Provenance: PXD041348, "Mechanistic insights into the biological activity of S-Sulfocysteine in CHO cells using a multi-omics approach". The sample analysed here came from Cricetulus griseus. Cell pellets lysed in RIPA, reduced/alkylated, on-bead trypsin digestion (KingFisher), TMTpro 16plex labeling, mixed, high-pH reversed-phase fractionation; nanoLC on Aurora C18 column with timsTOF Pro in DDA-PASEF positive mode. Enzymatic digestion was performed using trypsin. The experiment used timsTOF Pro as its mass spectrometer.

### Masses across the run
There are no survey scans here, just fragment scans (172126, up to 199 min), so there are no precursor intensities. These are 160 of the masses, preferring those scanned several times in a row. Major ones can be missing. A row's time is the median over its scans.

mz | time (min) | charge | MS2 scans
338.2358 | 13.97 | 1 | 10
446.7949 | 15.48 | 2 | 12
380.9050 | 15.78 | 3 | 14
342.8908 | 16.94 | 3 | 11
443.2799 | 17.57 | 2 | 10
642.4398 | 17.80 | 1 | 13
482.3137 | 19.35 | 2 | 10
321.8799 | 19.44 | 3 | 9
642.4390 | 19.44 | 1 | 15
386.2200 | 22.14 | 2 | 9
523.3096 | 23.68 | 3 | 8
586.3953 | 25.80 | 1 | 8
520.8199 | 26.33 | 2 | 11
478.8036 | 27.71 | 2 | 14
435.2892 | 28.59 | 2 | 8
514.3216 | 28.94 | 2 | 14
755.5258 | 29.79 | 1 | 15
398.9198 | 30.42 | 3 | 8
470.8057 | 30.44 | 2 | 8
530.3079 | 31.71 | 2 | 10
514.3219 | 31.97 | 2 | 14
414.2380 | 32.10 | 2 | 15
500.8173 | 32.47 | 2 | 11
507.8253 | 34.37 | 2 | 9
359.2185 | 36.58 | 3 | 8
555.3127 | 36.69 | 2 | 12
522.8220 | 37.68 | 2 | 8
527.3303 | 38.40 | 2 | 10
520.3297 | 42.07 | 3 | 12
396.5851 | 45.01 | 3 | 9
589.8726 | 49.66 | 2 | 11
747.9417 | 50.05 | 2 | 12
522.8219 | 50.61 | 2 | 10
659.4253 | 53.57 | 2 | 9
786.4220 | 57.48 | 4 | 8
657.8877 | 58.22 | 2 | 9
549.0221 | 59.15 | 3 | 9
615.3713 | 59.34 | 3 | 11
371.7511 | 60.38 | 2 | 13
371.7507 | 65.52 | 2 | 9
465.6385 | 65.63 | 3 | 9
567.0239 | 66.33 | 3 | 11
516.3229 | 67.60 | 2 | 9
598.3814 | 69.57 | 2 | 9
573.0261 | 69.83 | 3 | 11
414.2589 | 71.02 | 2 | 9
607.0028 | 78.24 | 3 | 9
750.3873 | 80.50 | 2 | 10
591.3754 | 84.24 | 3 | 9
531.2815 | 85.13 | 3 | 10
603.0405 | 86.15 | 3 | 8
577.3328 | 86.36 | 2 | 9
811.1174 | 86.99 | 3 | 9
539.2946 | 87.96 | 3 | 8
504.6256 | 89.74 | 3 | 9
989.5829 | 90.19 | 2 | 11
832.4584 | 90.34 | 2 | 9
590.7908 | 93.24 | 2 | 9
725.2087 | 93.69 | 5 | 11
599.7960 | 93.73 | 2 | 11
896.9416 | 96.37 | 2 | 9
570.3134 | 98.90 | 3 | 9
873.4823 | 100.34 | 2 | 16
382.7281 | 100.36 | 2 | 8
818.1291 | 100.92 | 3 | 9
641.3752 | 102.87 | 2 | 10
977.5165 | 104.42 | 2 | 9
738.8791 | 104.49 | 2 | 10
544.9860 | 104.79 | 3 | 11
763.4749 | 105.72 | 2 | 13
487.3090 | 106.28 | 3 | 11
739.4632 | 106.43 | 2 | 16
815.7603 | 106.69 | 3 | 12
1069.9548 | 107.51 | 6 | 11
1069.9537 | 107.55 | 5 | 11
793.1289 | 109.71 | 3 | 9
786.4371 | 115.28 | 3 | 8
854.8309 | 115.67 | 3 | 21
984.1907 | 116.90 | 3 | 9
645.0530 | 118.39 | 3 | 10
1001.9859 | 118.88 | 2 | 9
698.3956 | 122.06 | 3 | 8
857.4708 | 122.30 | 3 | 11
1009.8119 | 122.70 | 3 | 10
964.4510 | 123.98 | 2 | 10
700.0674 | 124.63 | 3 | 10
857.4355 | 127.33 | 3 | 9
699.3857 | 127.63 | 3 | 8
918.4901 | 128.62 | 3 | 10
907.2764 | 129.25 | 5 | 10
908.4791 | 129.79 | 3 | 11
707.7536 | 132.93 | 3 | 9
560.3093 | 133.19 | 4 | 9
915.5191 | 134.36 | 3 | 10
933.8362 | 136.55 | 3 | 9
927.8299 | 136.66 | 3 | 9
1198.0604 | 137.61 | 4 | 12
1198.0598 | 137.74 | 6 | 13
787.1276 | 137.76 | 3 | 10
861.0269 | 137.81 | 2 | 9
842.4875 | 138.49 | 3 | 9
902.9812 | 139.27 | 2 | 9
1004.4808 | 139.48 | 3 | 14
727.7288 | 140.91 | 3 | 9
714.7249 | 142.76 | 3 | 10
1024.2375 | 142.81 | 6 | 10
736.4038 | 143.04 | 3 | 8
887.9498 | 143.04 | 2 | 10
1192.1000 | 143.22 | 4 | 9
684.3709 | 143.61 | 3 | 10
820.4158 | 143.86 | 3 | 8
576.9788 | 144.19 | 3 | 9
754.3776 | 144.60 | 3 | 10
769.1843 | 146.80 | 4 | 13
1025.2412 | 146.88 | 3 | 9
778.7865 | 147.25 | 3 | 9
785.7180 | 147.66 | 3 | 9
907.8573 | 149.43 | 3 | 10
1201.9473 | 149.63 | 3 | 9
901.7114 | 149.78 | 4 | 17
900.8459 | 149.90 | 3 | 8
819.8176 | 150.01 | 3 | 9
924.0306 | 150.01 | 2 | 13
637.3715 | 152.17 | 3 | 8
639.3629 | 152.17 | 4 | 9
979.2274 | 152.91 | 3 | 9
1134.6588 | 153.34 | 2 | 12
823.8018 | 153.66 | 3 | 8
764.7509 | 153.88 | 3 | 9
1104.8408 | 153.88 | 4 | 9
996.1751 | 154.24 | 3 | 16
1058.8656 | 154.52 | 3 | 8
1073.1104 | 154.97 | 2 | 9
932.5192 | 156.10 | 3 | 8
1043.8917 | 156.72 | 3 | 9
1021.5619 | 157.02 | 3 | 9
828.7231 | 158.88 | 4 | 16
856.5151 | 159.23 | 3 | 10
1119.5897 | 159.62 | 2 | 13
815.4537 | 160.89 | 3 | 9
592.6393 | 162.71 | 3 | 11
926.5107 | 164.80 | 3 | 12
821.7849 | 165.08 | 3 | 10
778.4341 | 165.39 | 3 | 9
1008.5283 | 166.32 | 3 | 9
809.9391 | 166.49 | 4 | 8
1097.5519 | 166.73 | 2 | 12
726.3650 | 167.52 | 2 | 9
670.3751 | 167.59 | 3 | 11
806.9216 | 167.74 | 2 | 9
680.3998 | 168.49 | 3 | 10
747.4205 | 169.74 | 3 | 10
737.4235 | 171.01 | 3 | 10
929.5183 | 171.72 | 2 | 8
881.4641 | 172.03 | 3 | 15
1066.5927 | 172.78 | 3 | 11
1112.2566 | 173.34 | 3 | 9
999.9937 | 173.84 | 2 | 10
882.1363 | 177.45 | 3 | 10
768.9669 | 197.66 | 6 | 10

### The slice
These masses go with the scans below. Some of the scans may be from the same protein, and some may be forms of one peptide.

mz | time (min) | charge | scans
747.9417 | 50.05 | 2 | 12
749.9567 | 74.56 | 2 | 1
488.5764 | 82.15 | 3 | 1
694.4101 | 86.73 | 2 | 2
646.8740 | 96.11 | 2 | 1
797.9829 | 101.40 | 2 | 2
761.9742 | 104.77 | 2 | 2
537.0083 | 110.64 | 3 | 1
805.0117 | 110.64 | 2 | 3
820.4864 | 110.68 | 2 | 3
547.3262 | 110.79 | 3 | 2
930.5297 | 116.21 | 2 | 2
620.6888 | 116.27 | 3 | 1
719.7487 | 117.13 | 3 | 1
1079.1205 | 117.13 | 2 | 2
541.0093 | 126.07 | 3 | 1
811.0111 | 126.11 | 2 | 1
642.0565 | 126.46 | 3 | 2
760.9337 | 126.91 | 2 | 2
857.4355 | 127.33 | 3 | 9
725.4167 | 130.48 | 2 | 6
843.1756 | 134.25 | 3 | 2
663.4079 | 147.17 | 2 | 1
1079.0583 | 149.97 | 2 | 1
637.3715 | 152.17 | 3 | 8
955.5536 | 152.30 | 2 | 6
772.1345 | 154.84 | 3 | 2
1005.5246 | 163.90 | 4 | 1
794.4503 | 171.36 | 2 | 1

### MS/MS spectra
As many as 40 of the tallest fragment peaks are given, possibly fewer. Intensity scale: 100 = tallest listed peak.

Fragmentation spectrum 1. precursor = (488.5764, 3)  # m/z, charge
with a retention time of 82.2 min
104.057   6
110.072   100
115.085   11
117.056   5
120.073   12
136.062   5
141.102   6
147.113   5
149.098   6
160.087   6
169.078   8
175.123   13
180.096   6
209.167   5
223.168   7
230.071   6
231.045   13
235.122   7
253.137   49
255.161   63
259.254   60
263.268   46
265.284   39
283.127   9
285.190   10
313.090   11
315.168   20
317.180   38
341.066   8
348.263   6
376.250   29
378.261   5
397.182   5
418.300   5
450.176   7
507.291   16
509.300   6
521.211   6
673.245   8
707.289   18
Fragment ions:
y3 +C(+57.02)DR	450.176
y4 +A	521.211
y5 +W	707.289
b1 +(+304.21)-A	376.250
b2 +M	507.291
H immonium	110.072
Possible identities: {"(+304.21)-AMLHWAC(+57.02)DR": 0.98}
Source protein: Acyl-CoA-binding domain-containing protein 6 (Acbd6, G3H7I4)

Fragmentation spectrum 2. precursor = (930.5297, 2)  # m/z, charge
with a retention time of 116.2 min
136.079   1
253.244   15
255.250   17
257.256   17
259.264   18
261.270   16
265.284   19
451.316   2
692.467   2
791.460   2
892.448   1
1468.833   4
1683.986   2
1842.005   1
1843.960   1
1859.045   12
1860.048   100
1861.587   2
Fragment ions:
y1 +K(+304.21)	451.316
y4 +AAV	692.467
b5	892.448
p	1860.048
Possible identities: {"(+304.21)-QAMQEYIAAVK(+304.21)": 0.90}
Source protein: Acyl-CoA-binding domain-containing protein 6 (Acbd6, G3H7I4)

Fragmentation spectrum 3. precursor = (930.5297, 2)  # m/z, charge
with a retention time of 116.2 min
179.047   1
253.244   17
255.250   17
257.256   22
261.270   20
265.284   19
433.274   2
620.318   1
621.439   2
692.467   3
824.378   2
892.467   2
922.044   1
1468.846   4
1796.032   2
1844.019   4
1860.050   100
Fragment ions:
y4	692.467
b1 +(+304.21)-Q	433.274
b5	892.467
p	1860.050
Possible identities: {"(+304.21)-QAMQEYIAAVK(+304.21)": 0.90}
Source protein: Acyl-CoA-binding domain-containing protein 6 (Acbd6, G3H7I4)

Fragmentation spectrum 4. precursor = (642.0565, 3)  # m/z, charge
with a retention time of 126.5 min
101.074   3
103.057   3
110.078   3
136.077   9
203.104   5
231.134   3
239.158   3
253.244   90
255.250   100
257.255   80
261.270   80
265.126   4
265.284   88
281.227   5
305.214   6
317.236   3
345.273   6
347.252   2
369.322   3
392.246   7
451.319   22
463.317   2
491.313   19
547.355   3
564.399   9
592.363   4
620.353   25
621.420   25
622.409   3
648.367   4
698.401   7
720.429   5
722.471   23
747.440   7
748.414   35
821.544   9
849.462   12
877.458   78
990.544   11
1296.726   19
Fragment ions:
y1 +K(+304.21)	451.319
y2 +I	564.399
y3 +G	621.420
y4 +T	722.471
y5 +V	821.544
b1 +(+304.21)-S	392.246
b2 +V	491.313
b3 +E	620.353
b4 +Q	748.414
b5 +E	877.458
b6 +I	990.544
a2	463.317
a3	592.363
a5	849.462
tag ion	305.214
Possible identities: {"(+304.21)-SVEQEILVTGIK(+304.21)": 0.99}
Source protein: ATP synthase subunit beta (I79_013474, G3HRN0)

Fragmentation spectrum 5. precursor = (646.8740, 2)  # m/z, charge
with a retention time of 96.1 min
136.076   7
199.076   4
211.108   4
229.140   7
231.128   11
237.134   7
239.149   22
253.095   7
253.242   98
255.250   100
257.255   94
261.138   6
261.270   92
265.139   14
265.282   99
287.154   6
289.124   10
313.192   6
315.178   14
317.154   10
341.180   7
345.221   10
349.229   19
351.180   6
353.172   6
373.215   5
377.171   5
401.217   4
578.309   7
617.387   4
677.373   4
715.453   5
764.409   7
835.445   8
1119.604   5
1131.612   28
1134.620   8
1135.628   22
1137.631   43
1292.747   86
Fragment ions:
y3 +LGR	345.221
y7	715.453
b3 +(+304.21)-GSE	578.309
b4 +V	677.373
b5 +S	764.409
b6 +A	835.445
p	1292.747
Possible identities: {"(+304.21)-GSEVSALLGR": 0.65}
Source protein: ATP synthase subunit beta (I79_013474, G3HRN0), if the peptide is right

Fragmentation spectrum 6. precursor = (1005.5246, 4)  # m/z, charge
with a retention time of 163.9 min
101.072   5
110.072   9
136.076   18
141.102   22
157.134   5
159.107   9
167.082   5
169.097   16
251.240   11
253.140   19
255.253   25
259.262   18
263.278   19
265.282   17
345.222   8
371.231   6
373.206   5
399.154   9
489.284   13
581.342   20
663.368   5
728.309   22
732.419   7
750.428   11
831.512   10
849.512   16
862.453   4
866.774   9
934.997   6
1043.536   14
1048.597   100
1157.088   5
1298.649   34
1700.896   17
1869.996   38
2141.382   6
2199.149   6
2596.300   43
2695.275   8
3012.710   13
Fragment ions:
y16	1700.896
y18 2+ +PA	934.997
y22 2+	1157.088
y25 +PAD	2596.300
y25 2+	1298.649
b5	750.428
b8 +VQA	1048.597
b5-H2O	732.419
internal PA-CO	141.102
internal PA	169.097
internal ATTV	373.206
internal PADD	399.154
Q immonium	101.072
H immonium	110.072
Y immonium	136.076
Possible identities: {"(+304.21)-GSITSVQAIYVPADDLTDPAPATTFAHLDATTVLSR": 0.60}
Source protein: ATP synthase subunit beta (I79_013474, G3HRN0), if the peptide is right

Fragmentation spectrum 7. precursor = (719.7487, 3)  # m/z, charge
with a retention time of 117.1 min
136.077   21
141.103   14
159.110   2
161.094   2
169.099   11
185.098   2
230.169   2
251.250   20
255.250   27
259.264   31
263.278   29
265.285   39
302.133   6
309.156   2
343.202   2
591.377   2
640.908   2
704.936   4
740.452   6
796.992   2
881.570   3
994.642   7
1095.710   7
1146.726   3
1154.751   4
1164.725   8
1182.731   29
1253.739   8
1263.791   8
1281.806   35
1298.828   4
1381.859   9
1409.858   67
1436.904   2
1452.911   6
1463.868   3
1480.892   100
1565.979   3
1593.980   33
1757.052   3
Fragment ions:
y3 +PAD	302.133
b3 +(+304.21)-K(+304.21)GS	881.570
b4 +I	994.642
b5 +T	1095.710
b6 +S	1182.731
b7 +V	1281.806
b8 +Q	1409.858
b9 +A	1480.892
b10 +I	1593.980
b11 +Y	1757.052
b6-H2O	1164.725
b7-H2O	1263.791
b9-NH3	1463.868
a8	1381.859
a10	1565.979
Y immonium	136.077
Possible identities: {"(+304.21)-K(+304.21)GSITSVQAIYVPAD": 0.99}
Source protein: ATP synthase subunit beta (I79_013474, G3HRN0)

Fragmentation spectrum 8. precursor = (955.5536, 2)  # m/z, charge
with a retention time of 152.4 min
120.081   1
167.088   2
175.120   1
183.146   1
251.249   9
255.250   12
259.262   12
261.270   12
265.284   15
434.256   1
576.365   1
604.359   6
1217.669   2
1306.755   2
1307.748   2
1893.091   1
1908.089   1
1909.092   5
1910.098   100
Fragment ions:
y1 +R	175.120
y12	1306.755
b1 +(+304.21)-E	434.256
b3 +GL	604.359
a3	576.365
p	1910.098
y12 M+1	1307.748
Possible identities: {"(+304.21)-EGLPPILNALEVQGR": 0.60}
Source protein: ATP synthase subunit beta (I79_013474, G3HRN0), if the peptide is right

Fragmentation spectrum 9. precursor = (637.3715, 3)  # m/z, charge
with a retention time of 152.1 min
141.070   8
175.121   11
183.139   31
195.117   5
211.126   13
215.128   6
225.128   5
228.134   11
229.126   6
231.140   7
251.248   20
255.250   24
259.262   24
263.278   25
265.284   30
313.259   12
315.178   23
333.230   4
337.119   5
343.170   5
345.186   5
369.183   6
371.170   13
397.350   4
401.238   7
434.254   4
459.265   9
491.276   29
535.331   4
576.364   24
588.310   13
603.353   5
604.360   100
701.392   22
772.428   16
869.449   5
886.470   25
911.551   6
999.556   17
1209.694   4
Fragment ions:
y1 +R	175.121
y4 +VQG	459.265
y5 +E	588.310
y6 +L	701.392
y7 +A	772.428
y8 +N	886.470
y9 +L	999.556
b1 +(+304.21)-E	434.254
b2 +G	491.276
b3 +L	604.360
b6 +PPI	911.551
y3-NH3	343.170
y8-NH3	869.449
a3	576.364
internal LN	228.134
Possible identities: {"(+304.21)-EGLPPILNALEVQGR": 0.99}
Source protein: ATP synthase subunit beta (I79_013474, G3HRN0)

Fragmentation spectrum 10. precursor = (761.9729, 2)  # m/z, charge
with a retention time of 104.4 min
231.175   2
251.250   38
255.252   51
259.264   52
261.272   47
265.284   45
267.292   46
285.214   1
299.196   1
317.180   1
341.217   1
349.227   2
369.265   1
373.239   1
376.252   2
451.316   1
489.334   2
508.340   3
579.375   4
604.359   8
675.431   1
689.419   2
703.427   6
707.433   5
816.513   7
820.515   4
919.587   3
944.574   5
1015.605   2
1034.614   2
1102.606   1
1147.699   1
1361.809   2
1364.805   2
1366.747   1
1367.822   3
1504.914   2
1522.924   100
Fragment ions:
y1 +K(+304.21)	451.316
y2 +G	508.340
y3 +A	579.375
y4 +Q	707.433
y5 +I	820.515
y6 +V	919.587
y7 +D	1034.614
y8 +L	1147.699
b1 +(+304.21)-A	376.252
b2 +L	489.334
b3 +D	604.359
b4 +V	703.427
b5 +I	816.513
b6 +Q	944.574
b7 +A	1015.605
a4	675.431
Possible identities: {"(+304.21)-ALDVIQAGK(+304.21)": 0.90}
Source protein: DnaJ homolog subfamily C member 8 (Dnajc8, A0A9J7JFJ1)

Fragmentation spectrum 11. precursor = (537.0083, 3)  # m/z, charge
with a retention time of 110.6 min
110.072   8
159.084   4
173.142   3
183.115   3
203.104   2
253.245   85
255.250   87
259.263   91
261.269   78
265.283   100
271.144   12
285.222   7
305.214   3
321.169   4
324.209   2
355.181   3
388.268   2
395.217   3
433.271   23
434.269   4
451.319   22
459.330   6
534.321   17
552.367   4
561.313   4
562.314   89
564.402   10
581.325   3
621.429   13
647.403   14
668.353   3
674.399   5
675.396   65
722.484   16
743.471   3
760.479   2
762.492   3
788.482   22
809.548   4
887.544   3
Compared with scan 4, this peptide measures about 315.14 Da lighter. Shared peaks include scan 4's y1, y2 and y3. Shifted by that mass: scan 4's b4 to 433.271 (b1 here), b5 to 562.314 (b2 here), b6 to 675.396 (b3 here).
Fragment ions:
y1 +K(+304.21)	451.319
y2 +I	564.402
y3 +G	621.429
b1 +(+304.21)-Q	433.271
b2 +E	562.314
b3 +I	675.396
b4 +L	788.482
b5 +V	887.544
a2	534.321
a3	647.403
tag ion	305.214
Possible identities: {"(+304.21)-QEILVTGIK(+304.21)": 0.99}
Source protein: ATP synthase subunit beta (I79_013474, G3HRN0)

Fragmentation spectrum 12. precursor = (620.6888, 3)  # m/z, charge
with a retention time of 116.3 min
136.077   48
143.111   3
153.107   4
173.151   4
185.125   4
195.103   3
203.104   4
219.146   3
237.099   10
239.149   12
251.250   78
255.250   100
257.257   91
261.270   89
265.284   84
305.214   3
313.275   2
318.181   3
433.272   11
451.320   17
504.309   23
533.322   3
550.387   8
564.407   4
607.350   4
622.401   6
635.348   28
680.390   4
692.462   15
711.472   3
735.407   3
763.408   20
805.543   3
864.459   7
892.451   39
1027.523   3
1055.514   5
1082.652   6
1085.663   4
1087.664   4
The same neutral mass as scan 2, in a different charge state and at about the same time. Shared peaks include scan 2's b5, y1 and y4.
Fragment ions:
y1 +K(+304.21)	451.320
y2 +V	550.387
y4 +AA	692.462
y5 +I	805.543
b1 +(+304.21)-Q	433.272
b2 +A	504.309
b3 +M	635.348
b4 +Q	763.408
b5 +E	892.451
b6 +Y	1055.514
a3	607.350
a5	864.459
a6	1027.523
Y immonium	136.077
tag ion	305.214
Possible identities: {"(+304.21)-QAMQEYIAAVK(+304.21)": 0.99}
Source protein: Acyl-CoA-binding domain-containing protein 6 (Acbd6, G3H7I4)

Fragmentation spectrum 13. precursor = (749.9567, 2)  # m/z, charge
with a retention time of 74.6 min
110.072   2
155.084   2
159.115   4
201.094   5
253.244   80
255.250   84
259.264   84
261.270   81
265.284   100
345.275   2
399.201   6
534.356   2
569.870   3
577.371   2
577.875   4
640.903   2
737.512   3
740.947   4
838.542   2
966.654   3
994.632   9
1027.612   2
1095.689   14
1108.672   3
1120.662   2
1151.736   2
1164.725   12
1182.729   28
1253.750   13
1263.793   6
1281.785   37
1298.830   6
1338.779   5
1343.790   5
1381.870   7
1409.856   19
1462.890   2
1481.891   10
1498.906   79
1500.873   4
Against scan 7, this peptide measures about 658.33 Da lighter. The peaks in common include that scan's b4, b5, b6, b7 and b8.
Fragment ions:
b1 +(+304.21)-K(+304.21)	737.512
b4 +GSI	994.632
b5 +T	1095.689
b6 +S	1182.729
b7 +V	1281.785
b8 +Q	1409.856
b6-H2O	1164.725
b7-H2O	1263.793
a4	966.654
p-H2O 2+	740.947
p	1498.906
Possible identities: {"(+304.21)-K(+304.21)GSITSVQA": 0.98}
Source protein: ATP synthase subunit beta (I79_013474, G3HRN0)

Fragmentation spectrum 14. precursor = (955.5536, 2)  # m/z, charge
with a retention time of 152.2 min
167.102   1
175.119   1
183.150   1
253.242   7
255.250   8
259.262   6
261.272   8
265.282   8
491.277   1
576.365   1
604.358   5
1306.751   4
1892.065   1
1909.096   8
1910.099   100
The same neutral mass as scan 9, at another charge and at about the same time. Shared peaks include scan 9's b2, b3 and y1.
Fragment ions:
y1 +R	175.119
y12	1306.751
b2 +(+304.21)-EG	491.277
b3 +L	604.358
a3	576.365
p	1910.099
Possible identities: {"(+304.21)-EGLPPILNALEVQGR": 0.60}
Source protein: ATP synthase subunit beta (I79_013474, G3HRN0), if the peptide is right

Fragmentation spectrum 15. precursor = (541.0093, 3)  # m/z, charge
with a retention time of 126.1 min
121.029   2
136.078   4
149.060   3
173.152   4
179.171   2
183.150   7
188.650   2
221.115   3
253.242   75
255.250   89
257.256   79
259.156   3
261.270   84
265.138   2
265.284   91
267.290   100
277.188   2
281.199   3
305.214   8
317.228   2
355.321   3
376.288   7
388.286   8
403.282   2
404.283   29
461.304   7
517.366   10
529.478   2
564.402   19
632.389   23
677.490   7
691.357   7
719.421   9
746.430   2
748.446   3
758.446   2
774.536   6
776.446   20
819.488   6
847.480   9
Fragment ions:
y2 +K(+304.21)I	564.402
y3 +I	677.490
y4 +P	774.536
b1 +(+304.21)-V	404.283
b2 +L	517.366
b3 +D	632.389
b4 +S	719.421
b5 +G	776.446
b6 +A	847.480
b5-H2O	758.446
a1	376.288
a5	748.446
a6	819.488
tag ion	305.214
Possible identities: {"(+304.21)-VLDSGAPIK(+304.21)I": 0.99}
Source protein: ATP synthase subunit beta (I79_013474, G3HRN0)

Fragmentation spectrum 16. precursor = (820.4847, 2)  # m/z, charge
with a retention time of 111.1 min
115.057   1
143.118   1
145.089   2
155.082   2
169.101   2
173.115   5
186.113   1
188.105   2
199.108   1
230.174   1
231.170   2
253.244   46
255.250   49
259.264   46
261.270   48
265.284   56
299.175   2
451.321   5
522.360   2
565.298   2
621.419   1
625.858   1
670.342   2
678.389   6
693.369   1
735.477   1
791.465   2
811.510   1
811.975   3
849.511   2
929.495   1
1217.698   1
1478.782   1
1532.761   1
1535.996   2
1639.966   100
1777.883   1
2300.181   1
Fragment ions:
y1 +K(+304.21)	451.321
y2 +A	522.360
y3 +V	621.419
y4 +N	735.477
y5 +N	849.511
b2 +(+304.21)-ME	565.298
b3 +L	678.389
b4 +I	791.465
p-NH3 2+	811.975
p	1639.966
Possible identities: {"(+304.21)-MELINNVAK(+304.21)": 0.90}
Source protein: ATP synthase subunit beta (I79_013474, G3HRN0)

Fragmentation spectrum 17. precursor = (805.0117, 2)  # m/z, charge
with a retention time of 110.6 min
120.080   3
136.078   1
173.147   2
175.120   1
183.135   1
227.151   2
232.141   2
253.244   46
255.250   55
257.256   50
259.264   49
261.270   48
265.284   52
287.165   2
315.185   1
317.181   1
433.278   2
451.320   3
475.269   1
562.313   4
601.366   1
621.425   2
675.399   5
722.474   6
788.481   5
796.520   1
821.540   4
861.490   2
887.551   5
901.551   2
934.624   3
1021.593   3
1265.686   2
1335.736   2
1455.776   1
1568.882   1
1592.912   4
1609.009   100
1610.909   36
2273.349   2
Same neutral mass as scan 11, in a different charge state and at about the same time. Shared peaks include that scan's b2, b3, b4, b5, y1 and y3.
Fragment ions:
y1 +K(+304.21)	451.320
y3 +GI	621.425
y4 +T	722.474
y5 +V	821.540
y6 +L	934.624
b2 +(+304.21)-QE	562.313
b3 +I	675.399
b4 +L	788.481
b5 +V	887.551
p	1609.009
Possible identities: {"(+304.21)-QEILVTGIK(+304.21)": 0.90}
Source protein: ATP synthase subunit beta (I79_013474, G3HRN0)

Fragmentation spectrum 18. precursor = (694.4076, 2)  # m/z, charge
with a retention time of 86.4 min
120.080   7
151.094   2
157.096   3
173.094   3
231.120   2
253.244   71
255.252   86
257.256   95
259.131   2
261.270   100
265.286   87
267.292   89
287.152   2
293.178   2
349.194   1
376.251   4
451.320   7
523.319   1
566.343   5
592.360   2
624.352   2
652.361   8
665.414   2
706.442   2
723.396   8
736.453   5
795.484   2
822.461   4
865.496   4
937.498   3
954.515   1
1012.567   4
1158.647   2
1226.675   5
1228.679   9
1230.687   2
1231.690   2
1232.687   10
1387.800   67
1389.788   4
Fragment ions:
y1 +K(+304.21)	451.320
y2 +D	566.343
y3 +V	665.414
y4 +A	736.453
y5 +E	865.496
y6 +F	1012.567
b1 +(+304.21)-A	376.251
b2 +F	523.319
b3 +E	652.361
b4 +A	723.396
b5 +V	822.461
b6 +D	937.498
p	1387.800
F immonium	120.080
Possible identities: {"(+304.21)-AFEAVDK(+304.21)": 0.90}
Source protein: DnaJ homolog subfamily C member 8 (Dnajc8, A0A9J7JFJ1)

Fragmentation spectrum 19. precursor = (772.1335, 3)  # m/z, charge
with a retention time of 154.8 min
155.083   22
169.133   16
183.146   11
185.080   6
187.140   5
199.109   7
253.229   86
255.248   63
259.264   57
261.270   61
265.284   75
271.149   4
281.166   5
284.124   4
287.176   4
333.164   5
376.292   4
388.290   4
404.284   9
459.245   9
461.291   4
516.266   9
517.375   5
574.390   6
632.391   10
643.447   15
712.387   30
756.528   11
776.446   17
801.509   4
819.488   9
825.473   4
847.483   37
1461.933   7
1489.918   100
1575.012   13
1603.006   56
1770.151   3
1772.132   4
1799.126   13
Against scan 15, the neutral mass is about 693.37 Da heavier. The peaks in common include scan 15's b1, b3, b5 and b6.
Fragment ions:
y4	459.245
y5 +G	516.266
y7 +PV	712.387
y8 +I	825.473
b1 +(+304.21)-V	404.284
b3 +LD	632.391
b5 +SG	776.446
b6 +A	847.483
b9 +PIK(+304.21)	1489.918
b10 +I	1603.006
b12 +PV	1799.126
a1	376.292
a6	819.488
a9	1461.933
a10	1575.012
internal GPE	284.124
internal PIK(+304.21)	643.447
internal PIK(+304.21)I	756.528
Possible identities: {"(+304.21)-VLDSGAPIK(+304.21)IPVGPETL": 0.99}
Source protein: ATP synthase subunit beta (I79_013474, G3HRN0)

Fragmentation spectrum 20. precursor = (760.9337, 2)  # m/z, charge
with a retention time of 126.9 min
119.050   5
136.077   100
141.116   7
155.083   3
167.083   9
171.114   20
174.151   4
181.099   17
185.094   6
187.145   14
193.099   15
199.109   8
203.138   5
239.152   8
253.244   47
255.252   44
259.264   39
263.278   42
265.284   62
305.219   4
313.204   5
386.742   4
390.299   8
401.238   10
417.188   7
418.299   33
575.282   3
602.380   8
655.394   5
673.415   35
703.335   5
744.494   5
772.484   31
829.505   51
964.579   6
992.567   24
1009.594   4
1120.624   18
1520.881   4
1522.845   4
Fragment ions:
y2 +LA	203.138
y4 +PT	401.238
b1 +(+304.21)-I	418.299
b3 +PS	602.380
b4 +A	673.415
b5 +V	772.484
b6 +G	829.505
b7 +Y	992.567
b8 +Q	1120.624
a1	390.299
a5	744.494
a7	964.579
internal PSAVGY	575.282
Y immonium	136.077
Possible identities: {"(+304.21)-IPSAVGYQPTLA": 0.99}
Source protein: ATP synthase subunit beta (I79_013474, G3HRN0)

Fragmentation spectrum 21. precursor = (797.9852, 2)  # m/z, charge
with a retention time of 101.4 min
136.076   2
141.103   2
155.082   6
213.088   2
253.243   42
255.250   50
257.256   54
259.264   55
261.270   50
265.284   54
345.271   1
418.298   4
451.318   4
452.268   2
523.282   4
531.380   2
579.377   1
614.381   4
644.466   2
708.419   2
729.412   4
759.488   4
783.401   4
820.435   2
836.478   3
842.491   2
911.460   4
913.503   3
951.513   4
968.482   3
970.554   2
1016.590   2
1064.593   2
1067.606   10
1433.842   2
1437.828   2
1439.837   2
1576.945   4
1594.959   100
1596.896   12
Fragment ions:
y1 +K(+304.21)	451.318
y2 +Q	579.377
y3 +E	708.419
y4 +Q	836.478
y5 +D	951.513
y6 +L	1064.593
b1 +(+304.21)-L	418.298
b2 +L	531.380
b3 +L	644.466
b4 +D	759.488
b6 +QE	1016.590
p	1594.959
Possible identities: {"(+304.21)-LLLDQEQK(+304.21)": 0.90}
Source protein: DnaJ homolog subfamily C member 8 (Dnajc8, A0A9J7JFJ1)
Another precursor seems to contribute: (+304.21)-M(+15.99)APYQGPDAAPGALDYK(+304.21) (3+, m/z 797.09): b2 523.282, y2 614.381, y3 729.412, b4 783.401, y4 842.491, b5 911.460, b6 968.482, y6 970.554, y7 1067.606

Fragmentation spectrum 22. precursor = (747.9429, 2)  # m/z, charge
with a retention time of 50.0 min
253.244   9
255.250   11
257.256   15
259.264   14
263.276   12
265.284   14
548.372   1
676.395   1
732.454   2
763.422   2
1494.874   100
Fragment ions:
y2 +PK(+304.21)	548.372
y4 +PS	732.454
b4	676.395
b5 +S	763.422
p	1494.874
Possible identities: {"(+304.21)-AAQTSPSPK(+304.21)": 0.85}
Source protein: ATP synthase subunit beta (I79_013474, G3HRN0)

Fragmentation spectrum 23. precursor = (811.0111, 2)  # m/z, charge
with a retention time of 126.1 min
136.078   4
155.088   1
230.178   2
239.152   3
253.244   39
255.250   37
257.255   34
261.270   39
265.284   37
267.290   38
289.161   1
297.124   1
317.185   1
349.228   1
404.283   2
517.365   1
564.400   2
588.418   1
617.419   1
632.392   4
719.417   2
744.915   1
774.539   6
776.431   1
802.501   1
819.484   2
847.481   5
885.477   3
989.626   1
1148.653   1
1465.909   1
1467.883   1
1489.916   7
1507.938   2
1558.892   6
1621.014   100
Same neutral mass as scan 15, at another charge and at about the same time. Shared peaks include that scan's b1, b2, b3, b4, b6, y2 and y4.
Fragment ions:
y2 +K(+304.21)I	564.400
y4 +PI	774.539
y7 +SGA	989.626
b1 +(+304.21)-V	404.283
b2 +L	517.365
b3 +D	632.392
b4 +S	719.417
b6 +GA	847.481
b9 +PIK(+304.21)	1489.916
a6	819.484
p-NH3 2+	802.501
p	1621.014
Possible identities: {"(+304.21)-VLDSGAPIK(+304.21)I": 0.90}
Source protein: ATP synthase subunit beta (I79_013474, G3HRN0)

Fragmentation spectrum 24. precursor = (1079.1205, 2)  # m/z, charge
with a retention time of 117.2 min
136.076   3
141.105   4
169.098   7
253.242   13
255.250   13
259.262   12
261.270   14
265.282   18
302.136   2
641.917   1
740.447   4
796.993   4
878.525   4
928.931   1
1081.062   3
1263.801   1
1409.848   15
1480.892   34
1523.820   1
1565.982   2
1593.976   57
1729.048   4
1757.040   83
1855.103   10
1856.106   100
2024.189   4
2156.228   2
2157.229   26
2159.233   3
The same neutral mass as scan 7, in a different charge state and at about the same time. Recurring here: that scan's b8, b9, b10, b11 and y3.
Fragment ions:
y3 +PAD	302.136
b8	1409.848
b9 +A	1480.892
b10 +I	1593.976
b11 +Y	1757.040
b12 +V	1856.106
b14 +PA	2024.189
a10	1565.982
a11	1729.048
p	2157.229
internal PA	169.098
Y immonium	136.076
Possible identities: {"(+304.21)-K(+304.21)GSITSVQAIYVPAD": 0.85}
Source protein: ATP synthase subunit beta (I79_013474, G3HRN0)

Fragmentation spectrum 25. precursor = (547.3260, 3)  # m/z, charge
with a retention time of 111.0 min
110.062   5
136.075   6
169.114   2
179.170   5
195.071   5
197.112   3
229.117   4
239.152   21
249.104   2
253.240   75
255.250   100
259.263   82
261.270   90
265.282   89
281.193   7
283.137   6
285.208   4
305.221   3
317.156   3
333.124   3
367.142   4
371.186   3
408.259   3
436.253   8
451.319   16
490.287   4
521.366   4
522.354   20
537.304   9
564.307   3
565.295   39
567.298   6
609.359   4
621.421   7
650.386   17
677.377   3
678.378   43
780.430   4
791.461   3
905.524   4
The same neutral mass as scan 16, at another charge and at about the same time. The peaks in common include that scan's b2, b3, b4, y1, y2 and y3.
Fragment ions:
y1 +K(+304.21)	451.319
y2 +A	522.354
y3 +V	621.421
b1 +(+304.21)-M	436.253
b2 +E	565.295
b3 +L	678.378
b4 +I	791.461
a1	408.259
a2	537.304
a3	650.386
Possible identities: {"(+304.21)-MELINNVAK(+304.21)": 0.99}
Source protein: ATP synthase subunit beta (I79_013474, G3HRN0)

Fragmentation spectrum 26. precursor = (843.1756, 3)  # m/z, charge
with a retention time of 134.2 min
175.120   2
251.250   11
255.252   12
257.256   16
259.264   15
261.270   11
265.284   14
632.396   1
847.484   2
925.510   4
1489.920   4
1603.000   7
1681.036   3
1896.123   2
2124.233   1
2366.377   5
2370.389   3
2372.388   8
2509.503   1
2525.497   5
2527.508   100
Against scan 19, this peptide measures about 213.13 Da heavier. Shared peaks include that scan's b3, b6, b9 and b10. Shifted by that mass: that scan's y7 to 925.510 (y9 here).
Fragment ions:
y1 +R	175.120
y9	925.510
y13	1681.036
y16 +SGA	1896.123
y18 +LD	2124.233
b3 +(+304.21)-VLD	632.396
b6 +SGA	847.484
b9 +PIK(+304.21)	1489.920
b10 +I	1603.000
p	2527.508
Possible identities: {"(+304.21)-VLDSGAPIK(+304.21)IPVGPETLGR": 0.90}
Source protein: ATP synthase subunit beta (I79_013474, G3HRN0)

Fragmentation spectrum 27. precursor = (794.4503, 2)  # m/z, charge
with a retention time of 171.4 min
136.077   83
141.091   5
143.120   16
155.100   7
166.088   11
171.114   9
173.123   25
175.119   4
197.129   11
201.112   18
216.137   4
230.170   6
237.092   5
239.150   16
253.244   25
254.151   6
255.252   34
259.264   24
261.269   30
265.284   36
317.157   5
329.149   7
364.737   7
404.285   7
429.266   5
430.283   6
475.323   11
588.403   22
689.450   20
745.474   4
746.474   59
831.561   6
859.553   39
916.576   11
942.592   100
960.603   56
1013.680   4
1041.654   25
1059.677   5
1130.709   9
Fragment ions:
y1 +F	166.088
y2 +Y	329.149
b1 +(+304.21)-V	404.285
b2 +A	475.323
b3 +L	588.403
b4 +T	689.450
b5 +G	746.474
b6 +L	859.553
b7 +T	960.603
b8 +V	1059.677
b9 +A	1130.709
b7-H2O	942.592
b8-H2O	1041.654
a6	831.561
internal GL	171.114
Y immonium	136.077
Possible identities: {"(+304.21)-VALTGLTVAEYF": 0.99}
Source protein: ATP synthase subunit beta (I79_013474, G3HRN0)

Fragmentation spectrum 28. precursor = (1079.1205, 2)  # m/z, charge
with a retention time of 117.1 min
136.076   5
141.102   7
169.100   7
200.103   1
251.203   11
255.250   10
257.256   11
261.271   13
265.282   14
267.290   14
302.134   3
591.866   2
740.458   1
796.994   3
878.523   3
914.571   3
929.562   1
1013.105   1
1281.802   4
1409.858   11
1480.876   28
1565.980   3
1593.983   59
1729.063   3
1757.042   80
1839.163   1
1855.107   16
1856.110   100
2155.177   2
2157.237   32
The same precursor as scan 24 and at about the same time. Shared peaks include that scan's b8, b10, b11, b12 and y3.
Fragment ions:
y3 +PAD	302.134
b7	1281.802
b8 +Q	1409.858
b10 +AI	1593.983
b11 +Y	1757.042
b12 +V	1856.110
a10	1565.980
p	2157.237
internal QA	200.103
Y immonium	136.076
Possible identities: {"(+304.21)-K(+304.21)GSITSVQAIYVPAD": 0.90}
Source protein: ATP synthase subunit beta (I79_013474, G3HRN0)

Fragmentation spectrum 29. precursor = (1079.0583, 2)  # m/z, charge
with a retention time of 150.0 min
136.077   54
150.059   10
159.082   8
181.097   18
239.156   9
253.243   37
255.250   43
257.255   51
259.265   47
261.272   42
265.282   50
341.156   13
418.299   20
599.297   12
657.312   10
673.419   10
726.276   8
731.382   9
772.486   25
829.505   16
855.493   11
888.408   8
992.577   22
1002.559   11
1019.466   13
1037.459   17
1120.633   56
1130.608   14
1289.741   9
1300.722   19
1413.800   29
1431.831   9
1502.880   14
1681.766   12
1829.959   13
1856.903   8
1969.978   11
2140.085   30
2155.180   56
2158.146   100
Against scan 20, this peptide measures about 636.25 Da heavier. Recurring here: scan 20's b1, b4, b5, b6, b7 and b8.
Fragment ions:
y1 +M	150.059
y7	726.276
y10 +PTL	1037.459
b1 +(+304.21)-I	418.299
b4 +PSA	673.419
b5 +V	772.486
b6 +G	829.505
b7 +Y	992.577
b8 +Q	1120.633
b11 +PTL	1431.831
b12 +A	1502.880
y10-H2O	1019.466
b10-H2O	1300.722
b11-H2O	1413.800
Y immonium	136.077
Possible identities: {"(+304.21)-IPSAVGYQPTLATDMGTM": 0.90}
Source protein: ATP synthase subunit beta (I79_013474, G3HRN0)

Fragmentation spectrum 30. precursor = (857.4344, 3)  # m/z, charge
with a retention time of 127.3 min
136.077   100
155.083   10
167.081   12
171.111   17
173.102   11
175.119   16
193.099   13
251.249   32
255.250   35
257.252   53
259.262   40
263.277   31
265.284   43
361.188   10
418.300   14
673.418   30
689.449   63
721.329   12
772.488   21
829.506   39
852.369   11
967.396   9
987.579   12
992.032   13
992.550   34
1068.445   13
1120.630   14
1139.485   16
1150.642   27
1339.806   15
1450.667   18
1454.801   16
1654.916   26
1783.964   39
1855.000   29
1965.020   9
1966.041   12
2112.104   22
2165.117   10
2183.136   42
Compared with scan 29, the neutral mass is about 413.18 Da heavier. Recurring here: that scan's b1, b4, b5, b6 and b8. Shifted by that mass: that scan's y10 to 1450.667 (y13 here).
Fragment ions:
y1 +R	175.119
y6	721.329
y7 +M	852.369
y8 +D	967.396
y9 +T	1068.445
y10 +A	1139.485
y13 +PTL	1450.667
b1 +(+304.21)-I	418.300
b4 +PSA	673.418
b5 +V	772.488
b6 +G	829.506
b8 +YQ	1120.630
Y immonium	136.077
Possible identities: {"(+304.21)-IPSAVGYQPTLATDMGTMQER": 0.99}
Source protein: ATP synthase subunit beta (I79_013474, G3HRN0)

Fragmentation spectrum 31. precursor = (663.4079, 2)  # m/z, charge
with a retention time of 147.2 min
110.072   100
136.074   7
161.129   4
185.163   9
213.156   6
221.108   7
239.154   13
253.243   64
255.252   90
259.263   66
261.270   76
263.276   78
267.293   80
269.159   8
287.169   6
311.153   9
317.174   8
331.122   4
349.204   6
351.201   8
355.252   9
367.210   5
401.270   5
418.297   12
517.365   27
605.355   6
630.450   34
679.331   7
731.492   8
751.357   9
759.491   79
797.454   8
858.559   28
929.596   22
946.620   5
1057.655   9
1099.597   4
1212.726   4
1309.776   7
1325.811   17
Fragment ions:
y2 +HL	269.159
b1 +(+304.21)-L	418.297
b2 +V	517.365
b3 +L	630.450
b4 +E	759.491
b5 +V	858.559
b6 +A	929.596
b7 +Q	1057.655
a4	731.492
p	1325.811
H immonium	110.072
Possible identities: {"(+304.21)-LVLEVAQHL": 0.99}
Source protein: ATP synthase subunit beta (I79_013474, G3HRN0)

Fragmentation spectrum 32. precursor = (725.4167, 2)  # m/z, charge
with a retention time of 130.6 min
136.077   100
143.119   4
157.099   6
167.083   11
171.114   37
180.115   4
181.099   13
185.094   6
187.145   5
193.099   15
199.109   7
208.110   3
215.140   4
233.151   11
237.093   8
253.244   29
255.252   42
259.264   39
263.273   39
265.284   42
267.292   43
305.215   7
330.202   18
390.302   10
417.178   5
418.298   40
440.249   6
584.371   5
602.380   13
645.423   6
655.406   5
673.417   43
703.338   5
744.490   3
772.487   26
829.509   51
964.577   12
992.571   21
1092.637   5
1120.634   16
Compared with scan 20, the neutral mass is about 71.03 Da lighter. Recurring here: that scan's b1, b3, b4, b5, b6, b7 and b8. Moved by the same mass: that scan's y4 to 330.202 (y3 here).
Fragment ions:
y2 +TL	233.151
y3 +P	330.202
b1 +(+304.21)-I	418.298
b3 +PS	602.380
b4 +A	673.417
b5 +V	772.487
b6 +G	829.509
b7 +Y	992.571
b8 +Q	1120.634
y2-H2O	215.140
y4-H2O	440.249
b3-H2O	584.371
b4-H2O	655.406
a1	390.302
a4	645.423
a5	744.490
a7	964.577
a8	1092.637
internal AV-CO	143.119
internal AV	171.114
internal PT	199.109
Y immonium	136.077
tag ion	305.215
Possible identities: {"(+304.21)-IPSAVGYQPTL": 0.99}
Source protein: ATP synthase subunit beta (I79_013474, G3HRN0)

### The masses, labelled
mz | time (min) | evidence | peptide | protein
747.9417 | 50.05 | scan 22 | (+304.21)-AAQTSPSPK(+304.21) | ATP synthase subunit beta (G3HRN0)
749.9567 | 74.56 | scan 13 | (+304.21)-K(+304.21)GSITSVQA | ATP synthase subunit beta (G3HRN0)
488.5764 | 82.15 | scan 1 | (+304.21)-AMLHWAC(+57.02)DR | Acbd6
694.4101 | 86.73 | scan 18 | (+304.21)-AFEAVDK(+304.21) | Dnajc8
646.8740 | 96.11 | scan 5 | (+304.21)-GSEVSALLGR (uncertain) | ATP synthase subunit beta (G3HRN0), if the peptide is right
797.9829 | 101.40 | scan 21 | (+304.21)-LLLDQEQK(+304.21) | Dnajc8
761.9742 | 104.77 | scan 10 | (+304.21)-ALDVIQAGK(+304.21) | Dnajc8
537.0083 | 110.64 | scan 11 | (+304.21)-QEILVTGIK(+304.21) | ATP synthase subunit beta (G3HRN0)
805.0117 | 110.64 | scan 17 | (+304.21)-QEILVTGIK(+304.21) | ATP synthase subunit beta (G3HRN0)
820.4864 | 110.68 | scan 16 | (+304.21)-MELINNVAK(+304.21) | ATP synthase subunit beta (G3HRN0)
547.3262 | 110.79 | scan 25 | (+304.21)-MELINNVAK(+304.21) | ATP synthase subunit beta (G3HRN0)
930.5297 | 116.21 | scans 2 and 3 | (+304.21)-QAMQEYIAAVK(+304.21) | Acbd6
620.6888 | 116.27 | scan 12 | (+304.21)-QAMQEYIAAVK(+304.21) | Acbd6
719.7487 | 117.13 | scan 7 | (+304.21)-K(+304.21)GSITSVQAIYVPAD | ATP synthase subunit beta (G3HRN0)
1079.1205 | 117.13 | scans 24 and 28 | (+304.21)-K(+304.21)GSITSVQAIYVPAD | ATP synthase subunit beta (G3HRN0)
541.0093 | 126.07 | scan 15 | (+304.21)-VLDSGAPIK(+304.21)I | ATP synthase subunit beta (G3HRN0)
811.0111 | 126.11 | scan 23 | (+304.21)-VLDSGAPIK(+304.21)I | ATP synthase subunit beta (G3HRN0)
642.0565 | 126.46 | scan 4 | (+304.21)-SVEQEILVTGIK(+304.21) | ATP synthase subunit beta (G3HRN0)
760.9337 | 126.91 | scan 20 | (+304.21)-IPSAVGYQPTLA | ATP synthase subunit beta (G3HRN0)
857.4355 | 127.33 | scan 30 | (+304.21)-IPSAVGYQPTLATDMGTMQER | ATP synthase subunit beta (G3HRN0)
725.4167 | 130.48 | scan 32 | (+304.21)-IPSAVGYQPTL | ATP synthase subunit beta (G3HRN0)
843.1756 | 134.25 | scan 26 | (+304.21)-VLDSGAPIK(+304.21)IPVGPETLGR | ATP synthase subunit beta (G3HRN0)
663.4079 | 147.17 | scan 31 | (+304.21)-LVLEVAQHL | ATP synthase subunit beta (G3HRN0)
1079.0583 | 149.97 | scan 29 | (+304.21)-IPSAVGYQPTLATDMGTM | ATP synthase subunit beta (G3HRN0)
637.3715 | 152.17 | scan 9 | (+304.21)-EGLPPILNALEVQGR | ATP synthase subunit beta (G3HRN0)
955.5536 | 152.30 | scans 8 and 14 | (+304.21)-EGLPPILNALEVQGR (uncertain) | ATP synthase subunit beta (G3HRN0), if the peptide is right
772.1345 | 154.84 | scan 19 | (+304.21)-VLDSGAPIK(+304.21)IPVGPETL | ATP synthase subunit beta (G3HRN0)
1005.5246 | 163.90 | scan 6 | (+304.21)-GSITSVQAIYVPADDLTDPAPATTFAHLDATTVLSR (uncertain) | ATP synthase subunit beta (G3HRN0), if the peptide is right
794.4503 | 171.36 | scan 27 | (+304.21)-VALTGLTVAEYF | ATP synthase subunit beta (G3HRN0)

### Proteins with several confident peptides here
- Scans 1, 2, 3 and 12: 2 peptides of Acyl-CoA-binding domain-containing protein 6 (Acbd6, G3H7I4). These scans cover residues 109-119 and 194-202 of its 282 residues.
- Scans 4, 7, 9, 11, 13, 15, 16, 17, 19, 20, 22, 23, 24, 25, 26, 27, 28, 29, 30, 31 and 32: 16 peptides of ATP synthase subunit beta (I79_013474, G3HRN0). These scans cover residues 52-60, 82-96, 100-108, 130-148, 182-193, 222-230, 287-298, 330-350 and 356-370 of its 534 residues. Scans 5, 6, 8 and 14 may belong here too.
- Scans 10, 18 and 21: 3 peptides of DnaJ homolog subfamily C member 8 (Dnajc8, A0A9J7JFJ1). These scans cover residues 99-105, 109-116 and 119-127 of its 287 residues.